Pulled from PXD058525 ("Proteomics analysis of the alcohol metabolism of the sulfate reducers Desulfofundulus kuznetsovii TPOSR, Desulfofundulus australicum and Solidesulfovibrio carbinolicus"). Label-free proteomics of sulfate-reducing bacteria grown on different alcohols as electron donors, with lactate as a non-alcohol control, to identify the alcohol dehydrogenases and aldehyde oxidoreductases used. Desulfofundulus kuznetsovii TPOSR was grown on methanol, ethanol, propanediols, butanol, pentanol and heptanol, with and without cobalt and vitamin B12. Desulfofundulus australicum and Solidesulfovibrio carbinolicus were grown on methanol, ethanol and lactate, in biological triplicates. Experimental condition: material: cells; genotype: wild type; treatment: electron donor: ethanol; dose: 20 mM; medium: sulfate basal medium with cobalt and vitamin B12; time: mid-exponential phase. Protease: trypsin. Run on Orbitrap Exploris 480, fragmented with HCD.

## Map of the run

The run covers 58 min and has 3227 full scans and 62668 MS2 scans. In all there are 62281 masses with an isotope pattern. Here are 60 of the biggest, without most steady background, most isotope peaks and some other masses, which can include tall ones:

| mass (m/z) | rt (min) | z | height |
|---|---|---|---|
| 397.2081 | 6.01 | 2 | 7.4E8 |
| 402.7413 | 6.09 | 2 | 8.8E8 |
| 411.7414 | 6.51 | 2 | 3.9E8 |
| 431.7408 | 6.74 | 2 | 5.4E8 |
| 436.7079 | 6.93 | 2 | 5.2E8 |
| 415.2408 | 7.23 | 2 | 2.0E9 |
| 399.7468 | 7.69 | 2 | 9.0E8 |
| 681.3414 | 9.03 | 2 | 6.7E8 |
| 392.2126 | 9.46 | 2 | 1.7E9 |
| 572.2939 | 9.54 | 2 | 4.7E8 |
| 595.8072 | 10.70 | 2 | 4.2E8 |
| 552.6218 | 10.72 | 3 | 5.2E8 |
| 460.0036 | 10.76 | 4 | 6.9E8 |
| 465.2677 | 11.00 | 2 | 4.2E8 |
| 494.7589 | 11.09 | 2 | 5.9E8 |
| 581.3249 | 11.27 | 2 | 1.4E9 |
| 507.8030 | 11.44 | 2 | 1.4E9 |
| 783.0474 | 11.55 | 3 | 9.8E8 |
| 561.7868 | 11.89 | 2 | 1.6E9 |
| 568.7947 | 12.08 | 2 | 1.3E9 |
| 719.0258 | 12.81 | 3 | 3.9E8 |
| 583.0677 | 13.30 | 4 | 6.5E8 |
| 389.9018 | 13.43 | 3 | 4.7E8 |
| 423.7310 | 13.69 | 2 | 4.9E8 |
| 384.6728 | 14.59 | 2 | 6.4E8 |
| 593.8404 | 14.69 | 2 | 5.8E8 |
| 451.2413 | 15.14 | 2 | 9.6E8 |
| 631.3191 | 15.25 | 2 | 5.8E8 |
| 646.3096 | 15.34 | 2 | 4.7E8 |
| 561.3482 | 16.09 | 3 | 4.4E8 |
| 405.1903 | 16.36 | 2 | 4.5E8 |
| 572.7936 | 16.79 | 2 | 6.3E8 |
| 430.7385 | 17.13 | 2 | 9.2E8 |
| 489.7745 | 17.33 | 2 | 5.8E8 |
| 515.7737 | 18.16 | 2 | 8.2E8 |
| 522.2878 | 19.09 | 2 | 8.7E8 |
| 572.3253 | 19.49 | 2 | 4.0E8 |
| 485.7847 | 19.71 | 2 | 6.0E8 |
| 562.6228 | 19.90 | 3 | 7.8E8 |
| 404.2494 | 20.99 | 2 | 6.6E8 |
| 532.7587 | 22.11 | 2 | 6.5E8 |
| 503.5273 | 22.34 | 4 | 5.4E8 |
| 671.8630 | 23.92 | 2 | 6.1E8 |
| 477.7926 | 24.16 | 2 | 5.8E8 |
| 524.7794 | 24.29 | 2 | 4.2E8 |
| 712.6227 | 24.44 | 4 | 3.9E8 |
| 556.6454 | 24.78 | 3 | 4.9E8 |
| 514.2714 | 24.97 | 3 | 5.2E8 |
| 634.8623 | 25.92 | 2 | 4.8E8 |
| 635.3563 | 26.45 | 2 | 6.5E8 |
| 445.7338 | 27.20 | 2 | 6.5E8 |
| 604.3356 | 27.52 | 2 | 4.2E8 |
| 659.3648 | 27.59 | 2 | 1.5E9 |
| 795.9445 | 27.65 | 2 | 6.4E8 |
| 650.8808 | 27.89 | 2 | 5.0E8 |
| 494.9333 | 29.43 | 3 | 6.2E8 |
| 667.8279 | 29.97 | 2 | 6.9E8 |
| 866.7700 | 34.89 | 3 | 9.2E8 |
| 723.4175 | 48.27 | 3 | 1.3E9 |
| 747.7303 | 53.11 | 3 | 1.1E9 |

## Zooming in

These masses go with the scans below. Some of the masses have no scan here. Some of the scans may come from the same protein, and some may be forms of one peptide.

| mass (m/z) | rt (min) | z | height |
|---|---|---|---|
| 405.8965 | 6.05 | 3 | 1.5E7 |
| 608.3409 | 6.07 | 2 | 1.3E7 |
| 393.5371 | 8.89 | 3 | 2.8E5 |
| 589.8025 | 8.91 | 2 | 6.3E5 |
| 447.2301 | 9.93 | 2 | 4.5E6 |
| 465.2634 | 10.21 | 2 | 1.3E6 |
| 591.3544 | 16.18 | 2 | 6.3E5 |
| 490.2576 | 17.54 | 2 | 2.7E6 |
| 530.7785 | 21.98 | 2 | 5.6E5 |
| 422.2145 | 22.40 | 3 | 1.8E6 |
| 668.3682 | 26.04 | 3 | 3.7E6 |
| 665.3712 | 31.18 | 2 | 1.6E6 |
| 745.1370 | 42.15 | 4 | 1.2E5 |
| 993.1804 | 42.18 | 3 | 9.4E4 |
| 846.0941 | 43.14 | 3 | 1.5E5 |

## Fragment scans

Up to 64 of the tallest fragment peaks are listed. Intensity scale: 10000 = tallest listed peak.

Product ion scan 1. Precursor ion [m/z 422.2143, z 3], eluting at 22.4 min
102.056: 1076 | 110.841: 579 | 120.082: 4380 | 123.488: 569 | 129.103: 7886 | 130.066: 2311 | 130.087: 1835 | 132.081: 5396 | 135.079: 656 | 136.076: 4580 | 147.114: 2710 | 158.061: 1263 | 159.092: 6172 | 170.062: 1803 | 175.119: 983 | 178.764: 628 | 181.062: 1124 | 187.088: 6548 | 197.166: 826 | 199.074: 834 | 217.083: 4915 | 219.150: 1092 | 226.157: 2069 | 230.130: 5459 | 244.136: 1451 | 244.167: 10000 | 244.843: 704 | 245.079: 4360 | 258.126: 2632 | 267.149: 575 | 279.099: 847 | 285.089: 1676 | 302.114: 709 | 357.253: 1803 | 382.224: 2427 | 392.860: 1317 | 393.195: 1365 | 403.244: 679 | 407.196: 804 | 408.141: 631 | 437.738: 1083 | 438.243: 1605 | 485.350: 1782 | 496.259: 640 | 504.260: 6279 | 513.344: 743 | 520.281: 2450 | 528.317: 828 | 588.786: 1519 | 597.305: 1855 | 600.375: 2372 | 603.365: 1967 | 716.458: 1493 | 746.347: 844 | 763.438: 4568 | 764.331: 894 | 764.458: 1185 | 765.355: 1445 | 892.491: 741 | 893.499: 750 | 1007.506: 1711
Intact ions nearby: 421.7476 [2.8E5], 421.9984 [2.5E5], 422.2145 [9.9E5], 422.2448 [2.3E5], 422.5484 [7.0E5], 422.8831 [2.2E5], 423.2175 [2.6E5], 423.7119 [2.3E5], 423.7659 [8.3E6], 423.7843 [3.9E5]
ID: AWDEYDKLPK
Chance of being right: 0.99
Source protein: Methyl-accepting chemotaxis protein (C3Y92_09005, A0A4P6HKB3, Solidesulfovibrio carbinolicus)
Labelled peaks: 102.06 [imm(E)]; 129.10 [y1-H2O]; 130.09 [y1-NH3]; 136.08 [imm(Y)]; 147.11 [y1]; 159.09 [imm(W)]; 217.08 [internal-DE-CO]; 226.16 [y2-H2O]; 230.13 [a2]; 244.17 [y2]; 245.08 [internal-DE]; 258.13 [b2]; 279.10 [internal-YD]; 302.11 [internal-WD]; 357.25 [y3]; 382.22 [y6++]; 407.20 [internal-YDK]; 408.14 [internal-DEY]; 437.74 [y7-H2O++]; 485.35 [y4]; 504.26 [y8++]; 520.28 [internal-YDKL]; 588.79 [y9-NH3++]; 597.31 [y9++]; 600.38 [y5]; 763.44 [y6]; 892.49 [y7]; 893.50 [y7 M+1]; 1007.51 [y8]

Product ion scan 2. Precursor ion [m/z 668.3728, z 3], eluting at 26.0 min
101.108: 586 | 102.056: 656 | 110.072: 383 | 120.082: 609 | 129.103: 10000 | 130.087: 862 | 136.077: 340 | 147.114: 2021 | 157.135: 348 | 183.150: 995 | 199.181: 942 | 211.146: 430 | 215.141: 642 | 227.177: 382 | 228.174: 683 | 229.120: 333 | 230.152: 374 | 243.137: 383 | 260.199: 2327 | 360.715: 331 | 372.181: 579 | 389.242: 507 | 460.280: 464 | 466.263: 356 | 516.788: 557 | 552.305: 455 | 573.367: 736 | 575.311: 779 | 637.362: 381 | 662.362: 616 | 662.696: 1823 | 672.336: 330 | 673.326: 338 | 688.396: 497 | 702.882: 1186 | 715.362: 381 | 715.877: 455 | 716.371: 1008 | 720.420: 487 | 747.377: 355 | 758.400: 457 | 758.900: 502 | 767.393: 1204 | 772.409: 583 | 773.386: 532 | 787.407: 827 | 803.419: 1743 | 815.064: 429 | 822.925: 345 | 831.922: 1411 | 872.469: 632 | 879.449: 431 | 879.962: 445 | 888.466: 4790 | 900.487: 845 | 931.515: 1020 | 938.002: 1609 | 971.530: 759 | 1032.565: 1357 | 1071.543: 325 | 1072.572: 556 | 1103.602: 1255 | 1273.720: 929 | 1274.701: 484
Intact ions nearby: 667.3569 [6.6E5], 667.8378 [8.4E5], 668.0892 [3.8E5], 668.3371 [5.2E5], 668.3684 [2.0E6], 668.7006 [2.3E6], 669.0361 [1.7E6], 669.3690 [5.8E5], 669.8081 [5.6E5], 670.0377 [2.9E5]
ID: KVLEEMGLATKDDIAELK
Chance of being right: 0.90
Source protein: Polyhydroxyalkanoate synthesis regulator (C3Y92_15095, A0A4V0YR41, Solidesulfovibrio carbinolicus)
Labelled peaks: 101.11 [a1]; 102.06 [imm(E)]; 129.10 [y1-H2O]; 130.09 [y1-NH3]; 147.11 [y1]; 211.15 [b2-NH3]; 215.14 [internal-LE-CO]; 228.17 [b2]; 229.12 [internal-DI]; 230.15 [internal-TK]; 243.14 [internal-LE]; 260.20 [y2]; 372.18 [internal-LEE]; 389.24 [y3]; 460.28 [y4]; 466.26 [y8++]; 516.79 [y9++]; 552.31 [y10++]; 573.37 [y5]; 637.36 [y12++]; 662.36 [precursor-H2O+++]; 662.70 [precursor-NH3+++]; 688.40 [y6]; 702.88 [y13++]; 715.88 [b13++]; 758.40 [y14-H2O++]; 758.90 [y14-H2O++ M+1]; 767.39 [y14++]; 772.41 [b14++]; 787.41 [b7]; 803.42 [y7]; 822.93 [y15-H2O++]; 831.92 [y15++]; 879.45 [y16-H2O++]; 879.96 [y16-NH3++]; 888.47 [y16++]; 900.49 [b8]; 931.52 [y8]; 938.00 [y17++]; 971.53 [b9]; 1032.57 [y9]; 1072.57 [b10]; 1103.60 [y10]; 1273.72 [y12]

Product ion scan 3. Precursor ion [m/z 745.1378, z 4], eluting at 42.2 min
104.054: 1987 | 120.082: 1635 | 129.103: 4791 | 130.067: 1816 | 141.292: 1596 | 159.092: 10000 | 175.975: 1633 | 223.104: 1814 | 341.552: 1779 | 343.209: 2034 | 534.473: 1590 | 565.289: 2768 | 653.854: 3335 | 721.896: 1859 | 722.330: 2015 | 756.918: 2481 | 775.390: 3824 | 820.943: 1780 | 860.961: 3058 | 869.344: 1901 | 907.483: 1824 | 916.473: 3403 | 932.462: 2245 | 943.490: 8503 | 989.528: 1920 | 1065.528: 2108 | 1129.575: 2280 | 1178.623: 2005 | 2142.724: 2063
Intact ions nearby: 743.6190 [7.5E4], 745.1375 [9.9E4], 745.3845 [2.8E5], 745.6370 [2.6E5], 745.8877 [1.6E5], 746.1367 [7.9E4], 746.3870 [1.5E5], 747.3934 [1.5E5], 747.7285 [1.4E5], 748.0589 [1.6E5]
ID: VWREFGPAWQEWVKINNETFELAK
Chance of being right: 0.90
Source protein: Methyl-accepting chemotaxis protein (C3Y92_09005, A0A4P6HKB3, Solidesulfovibrio carbinolicus)
Labelled peaks: 120.08 [imm(F)]; 129.10 [y1-H2O]; 159.09 [imm(W)]; 565.29 [b9++]; 653.85 [y11++]; 775.39 [b6]; 860.96 [y14++]; 916.47 [y15-NH3++]; 943.49 [b8]; 1065.53 [y9]; 1129.58 [b9]; 1178.62 [y10]

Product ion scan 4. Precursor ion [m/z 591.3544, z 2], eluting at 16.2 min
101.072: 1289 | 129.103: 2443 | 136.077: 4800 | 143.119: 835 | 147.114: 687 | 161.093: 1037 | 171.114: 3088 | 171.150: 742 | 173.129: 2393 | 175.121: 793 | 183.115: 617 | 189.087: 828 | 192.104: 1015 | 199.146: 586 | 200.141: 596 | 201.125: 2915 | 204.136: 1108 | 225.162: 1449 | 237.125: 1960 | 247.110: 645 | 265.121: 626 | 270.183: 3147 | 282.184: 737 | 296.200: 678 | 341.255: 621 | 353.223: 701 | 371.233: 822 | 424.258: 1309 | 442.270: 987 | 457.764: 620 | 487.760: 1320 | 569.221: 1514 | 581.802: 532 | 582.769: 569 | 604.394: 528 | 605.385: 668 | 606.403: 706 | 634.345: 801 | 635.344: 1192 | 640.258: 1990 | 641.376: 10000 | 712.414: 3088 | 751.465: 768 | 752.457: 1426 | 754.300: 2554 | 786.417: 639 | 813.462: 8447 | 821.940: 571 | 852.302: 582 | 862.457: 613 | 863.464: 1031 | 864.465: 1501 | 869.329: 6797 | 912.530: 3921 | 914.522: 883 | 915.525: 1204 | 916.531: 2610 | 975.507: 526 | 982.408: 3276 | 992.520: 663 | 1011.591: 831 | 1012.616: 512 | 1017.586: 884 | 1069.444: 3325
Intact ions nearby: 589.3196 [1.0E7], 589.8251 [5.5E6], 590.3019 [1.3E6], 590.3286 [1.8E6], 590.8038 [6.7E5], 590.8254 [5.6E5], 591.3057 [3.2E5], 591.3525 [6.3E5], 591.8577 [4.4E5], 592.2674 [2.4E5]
ID: VAVVTAPAGAAVR
Chance of being right: 0.90
Source protein: Exodeoxyribonuclease 7 large subunit (xseA, A0A4P6I0X3, Solidesulfovibrio carbinolicus)
Labelled peaks: 143.12 [a2]; 171.11 [b2]; 175.12 [y1]; 270.18 [b3]; 371.23 [internal-AVVT]; 641.38 [y7]; 712.41 [y8]; 813.46 [y9]; 912.53 [y10]; 1011.59 [y11]

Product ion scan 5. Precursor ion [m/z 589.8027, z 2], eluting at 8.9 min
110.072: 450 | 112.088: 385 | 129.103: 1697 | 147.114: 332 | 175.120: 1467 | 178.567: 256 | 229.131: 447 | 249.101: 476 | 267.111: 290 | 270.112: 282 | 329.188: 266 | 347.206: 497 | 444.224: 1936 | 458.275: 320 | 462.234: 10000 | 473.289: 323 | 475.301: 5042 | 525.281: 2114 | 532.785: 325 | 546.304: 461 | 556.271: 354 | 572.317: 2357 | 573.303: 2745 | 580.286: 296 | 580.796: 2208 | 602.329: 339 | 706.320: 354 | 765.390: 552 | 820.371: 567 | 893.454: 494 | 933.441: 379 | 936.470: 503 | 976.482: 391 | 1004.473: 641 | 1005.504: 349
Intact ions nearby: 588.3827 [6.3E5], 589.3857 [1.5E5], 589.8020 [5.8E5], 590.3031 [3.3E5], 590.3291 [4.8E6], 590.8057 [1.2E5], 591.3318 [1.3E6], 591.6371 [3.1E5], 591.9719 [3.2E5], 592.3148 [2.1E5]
ID: ERQYENIAR
Chance of being right: 0.99
Source protein: Methyl-accepting chemotaxis protein (C3Y92_09005, A0A4P6HKB3, Solidesulfovibrio carbinolicus)
Labelled peaks: 112.09 [imm(R-NH3)]; 175.12 [y1]; 229.13 [y2-NH3]; 473.29 [y4]; 525.28 [y8++]; 580.80 [precursor-H2O++]; 602.33 [y5]; 706.32 [b5]; 765.39 [y6]; 820.37 [b6]; 893.45 [y7]; 933.44 [b7]; 1004.47 [b8]

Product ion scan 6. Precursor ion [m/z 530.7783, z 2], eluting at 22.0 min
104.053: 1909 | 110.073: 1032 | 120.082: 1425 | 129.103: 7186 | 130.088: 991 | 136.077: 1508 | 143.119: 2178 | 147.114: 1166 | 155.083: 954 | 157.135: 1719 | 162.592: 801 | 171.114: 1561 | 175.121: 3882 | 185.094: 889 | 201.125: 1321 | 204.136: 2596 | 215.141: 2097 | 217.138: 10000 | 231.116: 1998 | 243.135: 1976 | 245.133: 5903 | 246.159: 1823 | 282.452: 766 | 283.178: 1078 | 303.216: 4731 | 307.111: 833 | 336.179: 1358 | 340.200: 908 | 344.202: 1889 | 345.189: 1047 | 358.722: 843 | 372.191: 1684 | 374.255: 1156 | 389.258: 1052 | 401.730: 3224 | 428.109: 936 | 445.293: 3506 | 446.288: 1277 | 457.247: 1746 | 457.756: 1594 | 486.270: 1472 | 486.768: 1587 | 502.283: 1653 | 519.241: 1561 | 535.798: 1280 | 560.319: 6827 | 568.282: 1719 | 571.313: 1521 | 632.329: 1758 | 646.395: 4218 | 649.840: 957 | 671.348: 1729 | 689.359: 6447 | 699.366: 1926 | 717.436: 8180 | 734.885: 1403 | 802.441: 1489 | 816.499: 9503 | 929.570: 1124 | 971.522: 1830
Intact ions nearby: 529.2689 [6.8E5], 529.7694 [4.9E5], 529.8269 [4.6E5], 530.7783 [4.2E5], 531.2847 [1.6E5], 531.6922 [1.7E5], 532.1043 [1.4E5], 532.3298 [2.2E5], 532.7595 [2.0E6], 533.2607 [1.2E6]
ID: [Gln->pyro-Glu]-QFLEDAKAR
Chance of being right: 0.98
Source protein: Polyhydroxyalkanoate synthesis regulator (C3Y92_15095, A0A4V0YR41, Solidesulfovibrio carbinolicus)
Labelled peaks: 120.08 [imm(F)]; 175.12 [y1]; 231.12 [a2]; 246.16 [y2]; 336.18 [y6-H2O++]; 344.20 [a3]; 345.19 [y6++]; 372.19 [b3]; 374.26 [y3]; 401.73 [y7++]; 445.29 [y4]; 560.32 [y5]; 671.35 [y6-H2O]; 689.36 [y6]; 802.44 [y7]

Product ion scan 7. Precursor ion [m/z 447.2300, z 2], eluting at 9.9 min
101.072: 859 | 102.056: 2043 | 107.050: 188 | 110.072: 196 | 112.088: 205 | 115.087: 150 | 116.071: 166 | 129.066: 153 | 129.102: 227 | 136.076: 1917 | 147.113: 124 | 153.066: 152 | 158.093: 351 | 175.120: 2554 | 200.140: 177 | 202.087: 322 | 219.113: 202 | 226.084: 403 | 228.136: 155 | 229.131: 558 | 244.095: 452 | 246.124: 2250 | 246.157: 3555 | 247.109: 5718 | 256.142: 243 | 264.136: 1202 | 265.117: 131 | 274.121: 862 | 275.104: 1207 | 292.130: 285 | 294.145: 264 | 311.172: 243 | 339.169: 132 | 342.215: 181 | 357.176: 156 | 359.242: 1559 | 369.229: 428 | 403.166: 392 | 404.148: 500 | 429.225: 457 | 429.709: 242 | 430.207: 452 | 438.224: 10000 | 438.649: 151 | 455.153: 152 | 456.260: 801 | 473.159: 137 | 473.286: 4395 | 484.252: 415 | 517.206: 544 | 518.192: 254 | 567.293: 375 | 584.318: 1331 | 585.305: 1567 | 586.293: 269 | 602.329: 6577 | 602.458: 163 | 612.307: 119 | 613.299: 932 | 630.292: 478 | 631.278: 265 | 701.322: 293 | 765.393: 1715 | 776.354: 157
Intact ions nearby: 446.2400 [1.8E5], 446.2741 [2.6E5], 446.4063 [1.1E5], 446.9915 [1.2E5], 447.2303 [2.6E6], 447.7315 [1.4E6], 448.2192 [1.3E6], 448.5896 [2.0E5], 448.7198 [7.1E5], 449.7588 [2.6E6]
Compared with scan 5, this peptide measures about 285.15 Da lighter. Recurring here: that scan's y1, y4, y5 and y6.
ID: QYENIAR
Chance of being right: 0.99
Source protein: Methyl-accepting chemotaxis protein (C3Y92_09005, A0A4P6HKB3, Solidesulfovibrio carbinolicus)
Labelled peaks: 101.07 [a1]; 102.06 [imm(E)]; 112.09 [imm(R-NH3)]; 136.08 [imm(Y)]; 158.09 [y1-NH3]; 175.12 [y1]; 200.14 [internal-NI-CO]; 226.08 [internal-EN-H2O]; 228.14 [internal-NI]; 229.13 [y2-NH3]; 244.10 [internal-EN]; 246.16 [y2]; 264.14 [a2]; 274.12 [b2-H2O]; 275.10 [b2-NH3]; 292.13 [b2]; 339.17 [internal-ENI-H2O]; 342.22 [y3-NH3]; 357.18 [internal-ENI]; 359.24 [y3]; 403.17 [b3-H2O]; 404.15 [b3-NH3]; 438.22 [precursor-H2O++]; 456.26 [y4-NH3]; 473.29 [y4]; 517.21 [b4-H2O]; 518.19 [b4-NH3]; 584.32 [y5-H2O]; 585.31 [y5-NH3]; 602.33 [y5]; 630.29 [b5-H2O]; 631.28 [b5-NH3]; 701.32 [b6-H2O]; 765.39 [y6]

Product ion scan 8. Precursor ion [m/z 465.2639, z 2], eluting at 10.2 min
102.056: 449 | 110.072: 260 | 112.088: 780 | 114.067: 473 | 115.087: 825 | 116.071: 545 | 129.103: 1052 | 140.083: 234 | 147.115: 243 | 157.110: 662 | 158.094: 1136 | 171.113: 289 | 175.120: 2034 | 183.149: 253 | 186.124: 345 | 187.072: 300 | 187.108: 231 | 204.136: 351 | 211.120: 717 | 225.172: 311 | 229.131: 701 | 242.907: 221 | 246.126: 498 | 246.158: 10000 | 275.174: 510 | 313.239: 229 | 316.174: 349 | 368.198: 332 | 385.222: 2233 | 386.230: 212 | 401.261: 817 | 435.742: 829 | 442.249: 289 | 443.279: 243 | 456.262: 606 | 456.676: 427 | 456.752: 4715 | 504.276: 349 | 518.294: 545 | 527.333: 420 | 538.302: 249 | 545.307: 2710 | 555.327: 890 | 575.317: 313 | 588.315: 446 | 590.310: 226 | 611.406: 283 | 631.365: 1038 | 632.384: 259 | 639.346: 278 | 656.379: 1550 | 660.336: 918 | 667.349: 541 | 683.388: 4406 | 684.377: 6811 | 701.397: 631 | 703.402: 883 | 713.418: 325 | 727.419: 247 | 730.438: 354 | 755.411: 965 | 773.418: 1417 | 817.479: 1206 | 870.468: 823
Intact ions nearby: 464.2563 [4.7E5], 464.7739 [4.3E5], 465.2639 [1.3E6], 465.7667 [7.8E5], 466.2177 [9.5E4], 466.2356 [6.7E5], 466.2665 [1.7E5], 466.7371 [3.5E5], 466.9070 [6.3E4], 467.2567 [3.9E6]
ID: RLDGLEAR
Chance of being right: 0.99
Source protein: Exodeoxyribonuclease 7 large subunit (xseA, A0A4P6I0X3, Solidesulfovibrio carbinolicus)
Labelled peaks: 102.06 [imm(E)]; 112.09 [imm(R-NH3)]; 157.11 [y1-H2O]; 158.09 [y1-NH3]; 171.11 [internal-GL]; 175.12 [y1]; 229.13 [y2-NH3]; 246.16 [y2]; 368.20 [b3-NH3]; 385.22 [b3]; 442.25 [b4]; 456.26 [precursor-H2O++]; 456.75 [precursor-NH3++]; 527.33 [a5]; 538.30 [b5-NH3]; 545.31 [y5]; 555.33 [b5]; 656.38 [a6]; 660.34 [y6]; 667.35 [b6-NH3]; 684.38 [b6]; 727.42 [a7]; 755.41 [b7]; 773.42 [y7]

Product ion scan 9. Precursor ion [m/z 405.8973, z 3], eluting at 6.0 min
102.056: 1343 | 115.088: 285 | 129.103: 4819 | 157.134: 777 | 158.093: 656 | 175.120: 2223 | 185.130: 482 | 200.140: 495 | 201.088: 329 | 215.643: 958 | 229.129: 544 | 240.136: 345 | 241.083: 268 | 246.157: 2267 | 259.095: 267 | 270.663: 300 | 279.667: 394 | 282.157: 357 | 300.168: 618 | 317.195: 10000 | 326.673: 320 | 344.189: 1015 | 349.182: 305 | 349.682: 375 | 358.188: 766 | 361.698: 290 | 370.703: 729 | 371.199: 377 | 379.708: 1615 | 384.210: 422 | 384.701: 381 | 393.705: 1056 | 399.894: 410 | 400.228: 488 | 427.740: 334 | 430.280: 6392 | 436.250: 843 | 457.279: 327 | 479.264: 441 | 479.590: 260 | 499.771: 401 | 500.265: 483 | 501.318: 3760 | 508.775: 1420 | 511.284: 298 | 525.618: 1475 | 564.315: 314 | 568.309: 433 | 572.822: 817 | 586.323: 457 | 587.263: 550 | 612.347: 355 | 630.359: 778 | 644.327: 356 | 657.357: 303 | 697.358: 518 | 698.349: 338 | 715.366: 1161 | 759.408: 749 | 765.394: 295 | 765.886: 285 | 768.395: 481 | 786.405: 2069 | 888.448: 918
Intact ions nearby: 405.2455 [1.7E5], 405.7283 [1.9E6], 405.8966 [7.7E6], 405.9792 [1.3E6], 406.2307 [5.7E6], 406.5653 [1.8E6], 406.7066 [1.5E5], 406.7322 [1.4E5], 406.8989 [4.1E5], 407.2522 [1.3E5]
ID: AKKEEEALAAR
Chance of being right: 0.99
Source protein: Polyhydroxyalkanoate synthesis regulator (C3Y92_15095, A0A4V0YR41, Solidesulfovibrio carbinolicus)
Labelled peaks: 102.06 [imm(E)]; 157.13 [internal-AL-CO]; 158.09 [y1-NH3]; 175.12 [y1]; 185.13 [internal-AL]; 200.14 [b2]; 201.09 [internal-EA]; 215.64 [y4++]; 229.13 [y2-NH3]; 241.08 [internal-EE-H2O]; 246.16 [y2]; 259.10 [internal-EE]; 300.17 [y3-NH3]; 317.20 [y3]; 349.18 [b6-H2O++]; 358.19 [b6++]; 371.20 [y7-H2O++]; 384.70 [b7-H2O++]; 393.71 [b7++]; 399.89 [precursor-H2O+++]; 400.23 [precursor-H2O+++ M+1]; 430.28 [y4]; 457.28 [b4]; 499.77 [y9-H2O++]; 500.27 [y9-NH3++]; 501.32 [y5]; 508.78 [y9++]; 564.32 [y10-NH3++]; 568.31 [b5-H2O]; 572.82 [y10++]; 586.32 [b5]; 612.35 [y6-H2O]; 630.36 [y6]; 697.36 [b6-H2O]; 715.37 [b6]; 759.41 [y7]; 768.40 [b7-H2O]; 786.41 [b7]; 888.45 [y8]

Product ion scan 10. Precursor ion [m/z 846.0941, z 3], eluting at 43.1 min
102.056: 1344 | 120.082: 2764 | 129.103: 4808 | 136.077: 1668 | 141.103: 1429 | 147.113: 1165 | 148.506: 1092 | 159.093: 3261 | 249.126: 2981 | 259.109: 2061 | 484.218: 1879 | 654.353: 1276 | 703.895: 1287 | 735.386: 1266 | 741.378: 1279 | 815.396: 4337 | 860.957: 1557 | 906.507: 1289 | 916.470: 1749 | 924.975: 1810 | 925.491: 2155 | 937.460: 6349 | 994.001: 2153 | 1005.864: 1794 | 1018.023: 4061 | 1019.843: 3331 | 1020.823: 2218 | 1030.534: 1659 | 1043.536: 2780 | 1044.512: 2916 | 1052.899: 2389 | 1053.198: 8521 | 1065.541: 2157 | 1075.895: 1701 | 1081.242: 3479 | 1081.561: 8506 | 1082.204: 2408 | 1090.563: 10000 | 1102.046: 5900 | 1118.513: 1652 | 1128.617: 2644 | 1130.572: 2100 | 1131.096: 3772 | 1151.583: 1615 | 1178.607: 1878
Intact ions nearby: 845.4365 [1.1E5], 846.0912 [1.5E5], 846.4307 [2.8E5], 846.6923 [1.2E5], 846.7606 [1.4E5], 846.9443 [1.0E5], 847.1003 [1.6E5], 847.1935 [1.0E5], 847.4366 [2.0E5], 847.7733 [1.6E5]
Compared with scan 3, this peptide measures about 441.26 Da lighter. Recurring here: that scan's y9, y10 and y14++.
ID: EFGPAWQEWVKINNETFELAK
Chance of being right: 0.90
Source protein: Methyl-accepting chemotaxis protein (C3Y92_09005, A0A4P6HKB3, Solidesulfovibrio carbinolicus)
Labelled peaks: 102.06 [a1]; 120.08 [imm(F)]; 129.10 [y1-H2O]; 147.11 [y1]; 159.09 [imm(W)]; 249.13 [a2]; 259.11 [b2-H2O]; 484.22 [b5-H2O]; 860.96 [y14++]; 916.47 [y15-NH3++]; 924.98 [y15++]; 1018.02 [y16++]; 1044.51 [y17-H2O++]; 1065.54 [y9]; 1102.05 [y18++]; 1130.57 [y19++]; 1178.61 [y10]

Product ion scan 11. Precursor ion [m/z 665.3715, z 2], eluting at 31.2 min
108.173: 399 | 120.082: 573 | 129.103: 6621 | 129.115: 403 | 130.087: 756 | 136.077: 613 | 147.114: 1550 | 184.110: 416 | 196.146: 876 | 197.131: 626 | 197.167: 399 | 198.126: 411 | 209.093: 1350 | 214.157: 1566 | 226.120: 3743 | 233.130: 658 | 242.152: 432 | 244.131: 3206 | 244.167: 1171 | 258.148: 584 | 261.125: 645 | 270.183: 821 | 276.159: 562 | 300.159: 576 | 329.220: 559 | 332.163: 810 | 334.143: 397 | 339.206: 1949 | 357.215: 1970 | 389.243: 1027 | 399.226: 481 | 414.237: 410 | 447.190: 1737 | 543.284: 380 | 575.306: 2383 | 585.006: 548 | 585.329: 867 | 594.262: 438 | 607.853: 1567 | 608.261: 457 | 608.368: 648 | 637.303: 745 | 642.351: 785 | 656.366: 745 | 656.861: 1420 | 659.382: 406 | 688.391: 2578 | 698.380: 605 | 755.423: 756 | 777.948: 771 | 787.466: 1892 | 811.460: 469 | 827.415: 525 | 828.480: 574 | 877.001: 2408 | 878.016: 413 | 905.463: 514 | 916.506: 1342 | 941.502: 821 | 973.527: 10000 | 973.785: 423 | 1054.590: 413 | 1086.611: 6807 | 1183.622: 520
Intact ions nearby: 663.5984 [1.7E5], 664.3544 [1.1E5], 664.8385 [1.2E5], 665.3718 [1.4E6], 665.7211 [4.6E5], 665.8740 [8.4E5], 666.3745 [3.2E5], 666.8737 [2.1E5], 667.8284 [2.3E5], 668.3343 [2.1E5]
ID: DKLGEVLGELEK
Chance of being right: 0.99
Source protein: Polyhydroxyalkanoate synthesis regulator (C3Y92_15095, A0A4V0YR41, Solidesulfovibrio carbinolicus)
Labelled peaks: 129.10 [y1-H2O]; 130.09 [y1-NH3]; 147.11 [y1]; 226.12 [b2-H2O]; 244.13 [b2]; 258.15 [y2-H2O]; 270.18 [internal-VLG]; 276.16 [y2]; 300.16 [internal-LGE]; 329.22 [a3]; 339.21 [b3-H2O]; 357.22 [b3]; 389.24 [y3]; 399.23 [internal-LGEV]; 414.24 [b4]; 543.28 [b5]; 575.31 [y5]; 607.85 [y11++]; 642.35 [b6]; 656.37 [precursor-H2O++]; 656.86 [precursor-NH3++]; 688.39 [y6]; 787.47 [y7]; 916.51 [y8]; 941.50 [b9]; 973.53 [y9]; 1054.59 [b10]; 1086.61 [y10]; 1183.62 [b11]

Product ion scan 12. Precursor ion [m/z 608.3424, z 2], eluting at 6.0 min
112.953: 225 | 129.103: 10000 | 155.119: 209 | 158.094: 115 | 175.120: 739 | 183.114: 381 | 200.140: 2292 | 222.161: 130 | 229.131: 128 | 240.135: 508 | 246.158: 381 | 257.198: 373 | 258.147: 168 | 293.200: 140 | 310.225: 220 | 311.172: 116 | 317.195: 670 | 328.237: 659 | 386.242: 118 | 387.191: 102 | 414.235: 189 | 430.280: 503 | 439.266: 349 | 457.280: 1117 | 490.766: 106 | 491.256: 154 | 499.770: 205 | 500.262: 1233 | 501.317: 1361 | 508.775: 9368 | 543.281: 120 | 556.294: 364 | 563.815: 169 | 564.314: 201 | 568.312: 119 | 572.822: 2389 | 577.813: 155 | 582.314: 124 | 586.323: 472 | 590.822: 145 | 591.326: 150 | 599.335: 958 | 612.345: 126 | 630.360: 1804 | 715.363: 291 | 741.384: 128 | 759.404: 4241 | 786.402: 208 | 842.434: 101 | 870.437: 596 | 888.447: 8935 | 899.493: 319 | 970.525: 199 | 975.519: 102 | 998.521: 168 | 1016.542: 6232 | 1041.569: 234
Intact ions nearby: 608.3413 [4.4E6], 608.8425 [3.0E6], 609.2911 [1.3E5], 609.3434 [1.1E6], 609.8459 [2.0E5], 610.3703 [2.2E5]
Same neutral mass as scan 9, in a different charge state and at about the same time. The peaks in common include scan 9's y3, y4, y5, y6, y7, y8, y9++ and y10++.
ID: AKKEEEALAAR
Chance of being right: 0.99
Source protein: Polyhydroxyalkanoate synthesis regulator (C3Y92_15095, A0A4V0YR41, Solidesulfovibrio carbinolicus)
Labelled peaks: 158.09 [y1-NH3]; 175.12 [y1]; 183.11 [b2-NH3]; 200.14 [b2]; 229.13 [y2-NH3]; 240.14 [internal-KE-H2O]; 246.16 [y2]; 257.20 [internal-KK]; 258.15 [internal-KE]; 310.23 [b3-H2O]; 317.20 [y3]; 328.24 [b3]; 386.24 [internal-KKE]; 387.19 [internal-KEE]; 430.28 [y4]; 439.27 [b4-H2O]; 457.28 [b4]; 499.77 [y9-H2O++]; 500.26 [y9-NH3++]; 501.32 [y5]; 508.78 [y9++]; 563.82 [y10-H2O++]; 564.31 [y10-NH3++]; 568.31 [b5-H2O]; 572.82 [y10++]; 586.32 [b5]; 599.34 [precursor-H2O++]; 612.35 [y6-H2O]; 630.36 [y6]; 715.36 [b6]; 759.40 [y7]; 786.40 [b7]; 870.44 [y8-H2O]; 888.45 [y8]; 899.49 [b8]; 970.53 [b9]; 1016.54 [y9]; 1041.57 [b10]

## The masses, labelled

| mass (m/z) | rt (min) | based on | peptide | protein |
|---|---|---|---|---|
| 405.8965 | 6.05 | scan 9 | AKKEEEALAAR | Polyhydroxyalkanoate synthesis regulator (A0A4V0YR41) |
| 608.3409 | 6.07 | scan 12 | AKKEEEALAAR | Polyhydroxyalkanoate synthesis regulator (A0A4V0YR41) |
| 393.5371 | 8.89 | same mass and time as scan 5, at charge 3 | ERQYENIAR | Methyl-accepting chemotaxis protein (A0A4P6HKB3) |
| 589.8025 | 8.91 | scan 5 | ERQYENIAR | Methyl-accepting chemotaxis protein (A0A4P6HKB3) |
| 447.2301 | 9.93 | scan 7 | QYENIAR | Methyl-accepting chemotaxis protein (A0A4P6HKB3) |
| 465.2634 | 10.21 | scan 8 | RLDGLEAR | xseA |
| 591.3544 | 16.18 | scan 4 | VAVVTAPAGAAVR | xseA |
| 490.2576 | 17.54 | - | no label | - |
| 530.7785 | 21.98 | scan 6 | [Gln->pyro-Glu]-QFLEDAKAR | Polyhydroxyalkanoate synthesis regulator (A0A4V0YR41) |
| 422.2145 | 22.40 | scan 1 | AWDEYDKLPK | Methyl-accepting chemotaxis protein (A0A4P6HKB3) |
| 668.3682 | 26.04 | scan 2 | KVLEEMGLATKDDIAELK | Polyhydroxyalkanoate synthesis regulator (A0A4V0YR41) |
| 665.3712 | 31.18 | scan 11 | DKLGEVLGELEK | Polyhydroxyalkanoate synthesis regulator (A0A4V0YR41) |
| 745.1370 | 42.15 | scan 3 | VWREFGPAWQEWVKINNETFELAK | Methyl-accepting chemotaxis protein (A0A4P6HKB3) |
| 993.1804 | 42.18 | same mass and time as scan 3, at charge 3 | VWREFGPAWQEWVKINNETFELAK | Methyl-accepting chemotaxis protein (A0A4P6HKB3) |
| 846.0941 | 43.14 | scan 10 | EFGPAWQEWVKINNETFELAK | Methyl-accepting chemotaxis protein (A0A4P6HKB3) |

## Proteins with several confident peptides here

- Scans 1, 3, 5, 7 and 10: 5 peptides of Methyl-accepting chemotaxis protein (C3Y92_09005, A0A4P6HKB3, Solidesulfovibrio carbinolicus). These scans cover residues 81-89, 97-106 and 113-136 of its 681 residues.
- Scans 2, 6, 9, 11 and 12: 4 peptides of Polyhydroxyalkanoate synthesis regulator (C3Y92_15095, A0A4V0YR41, Solidesulfovibrio carbinolicus). These scans cover residues 19-30, 41-60 and 67-84 of its 92 residues.
- Scans 4 and 8: 2 peptides of Exodeoxyribonuclease 7 large subunit (xseA, A0A4P6I0X3, Solidesulfovibrio carbinolicus). These scans cover residues 157-169 and 355-362 of its 469 residues.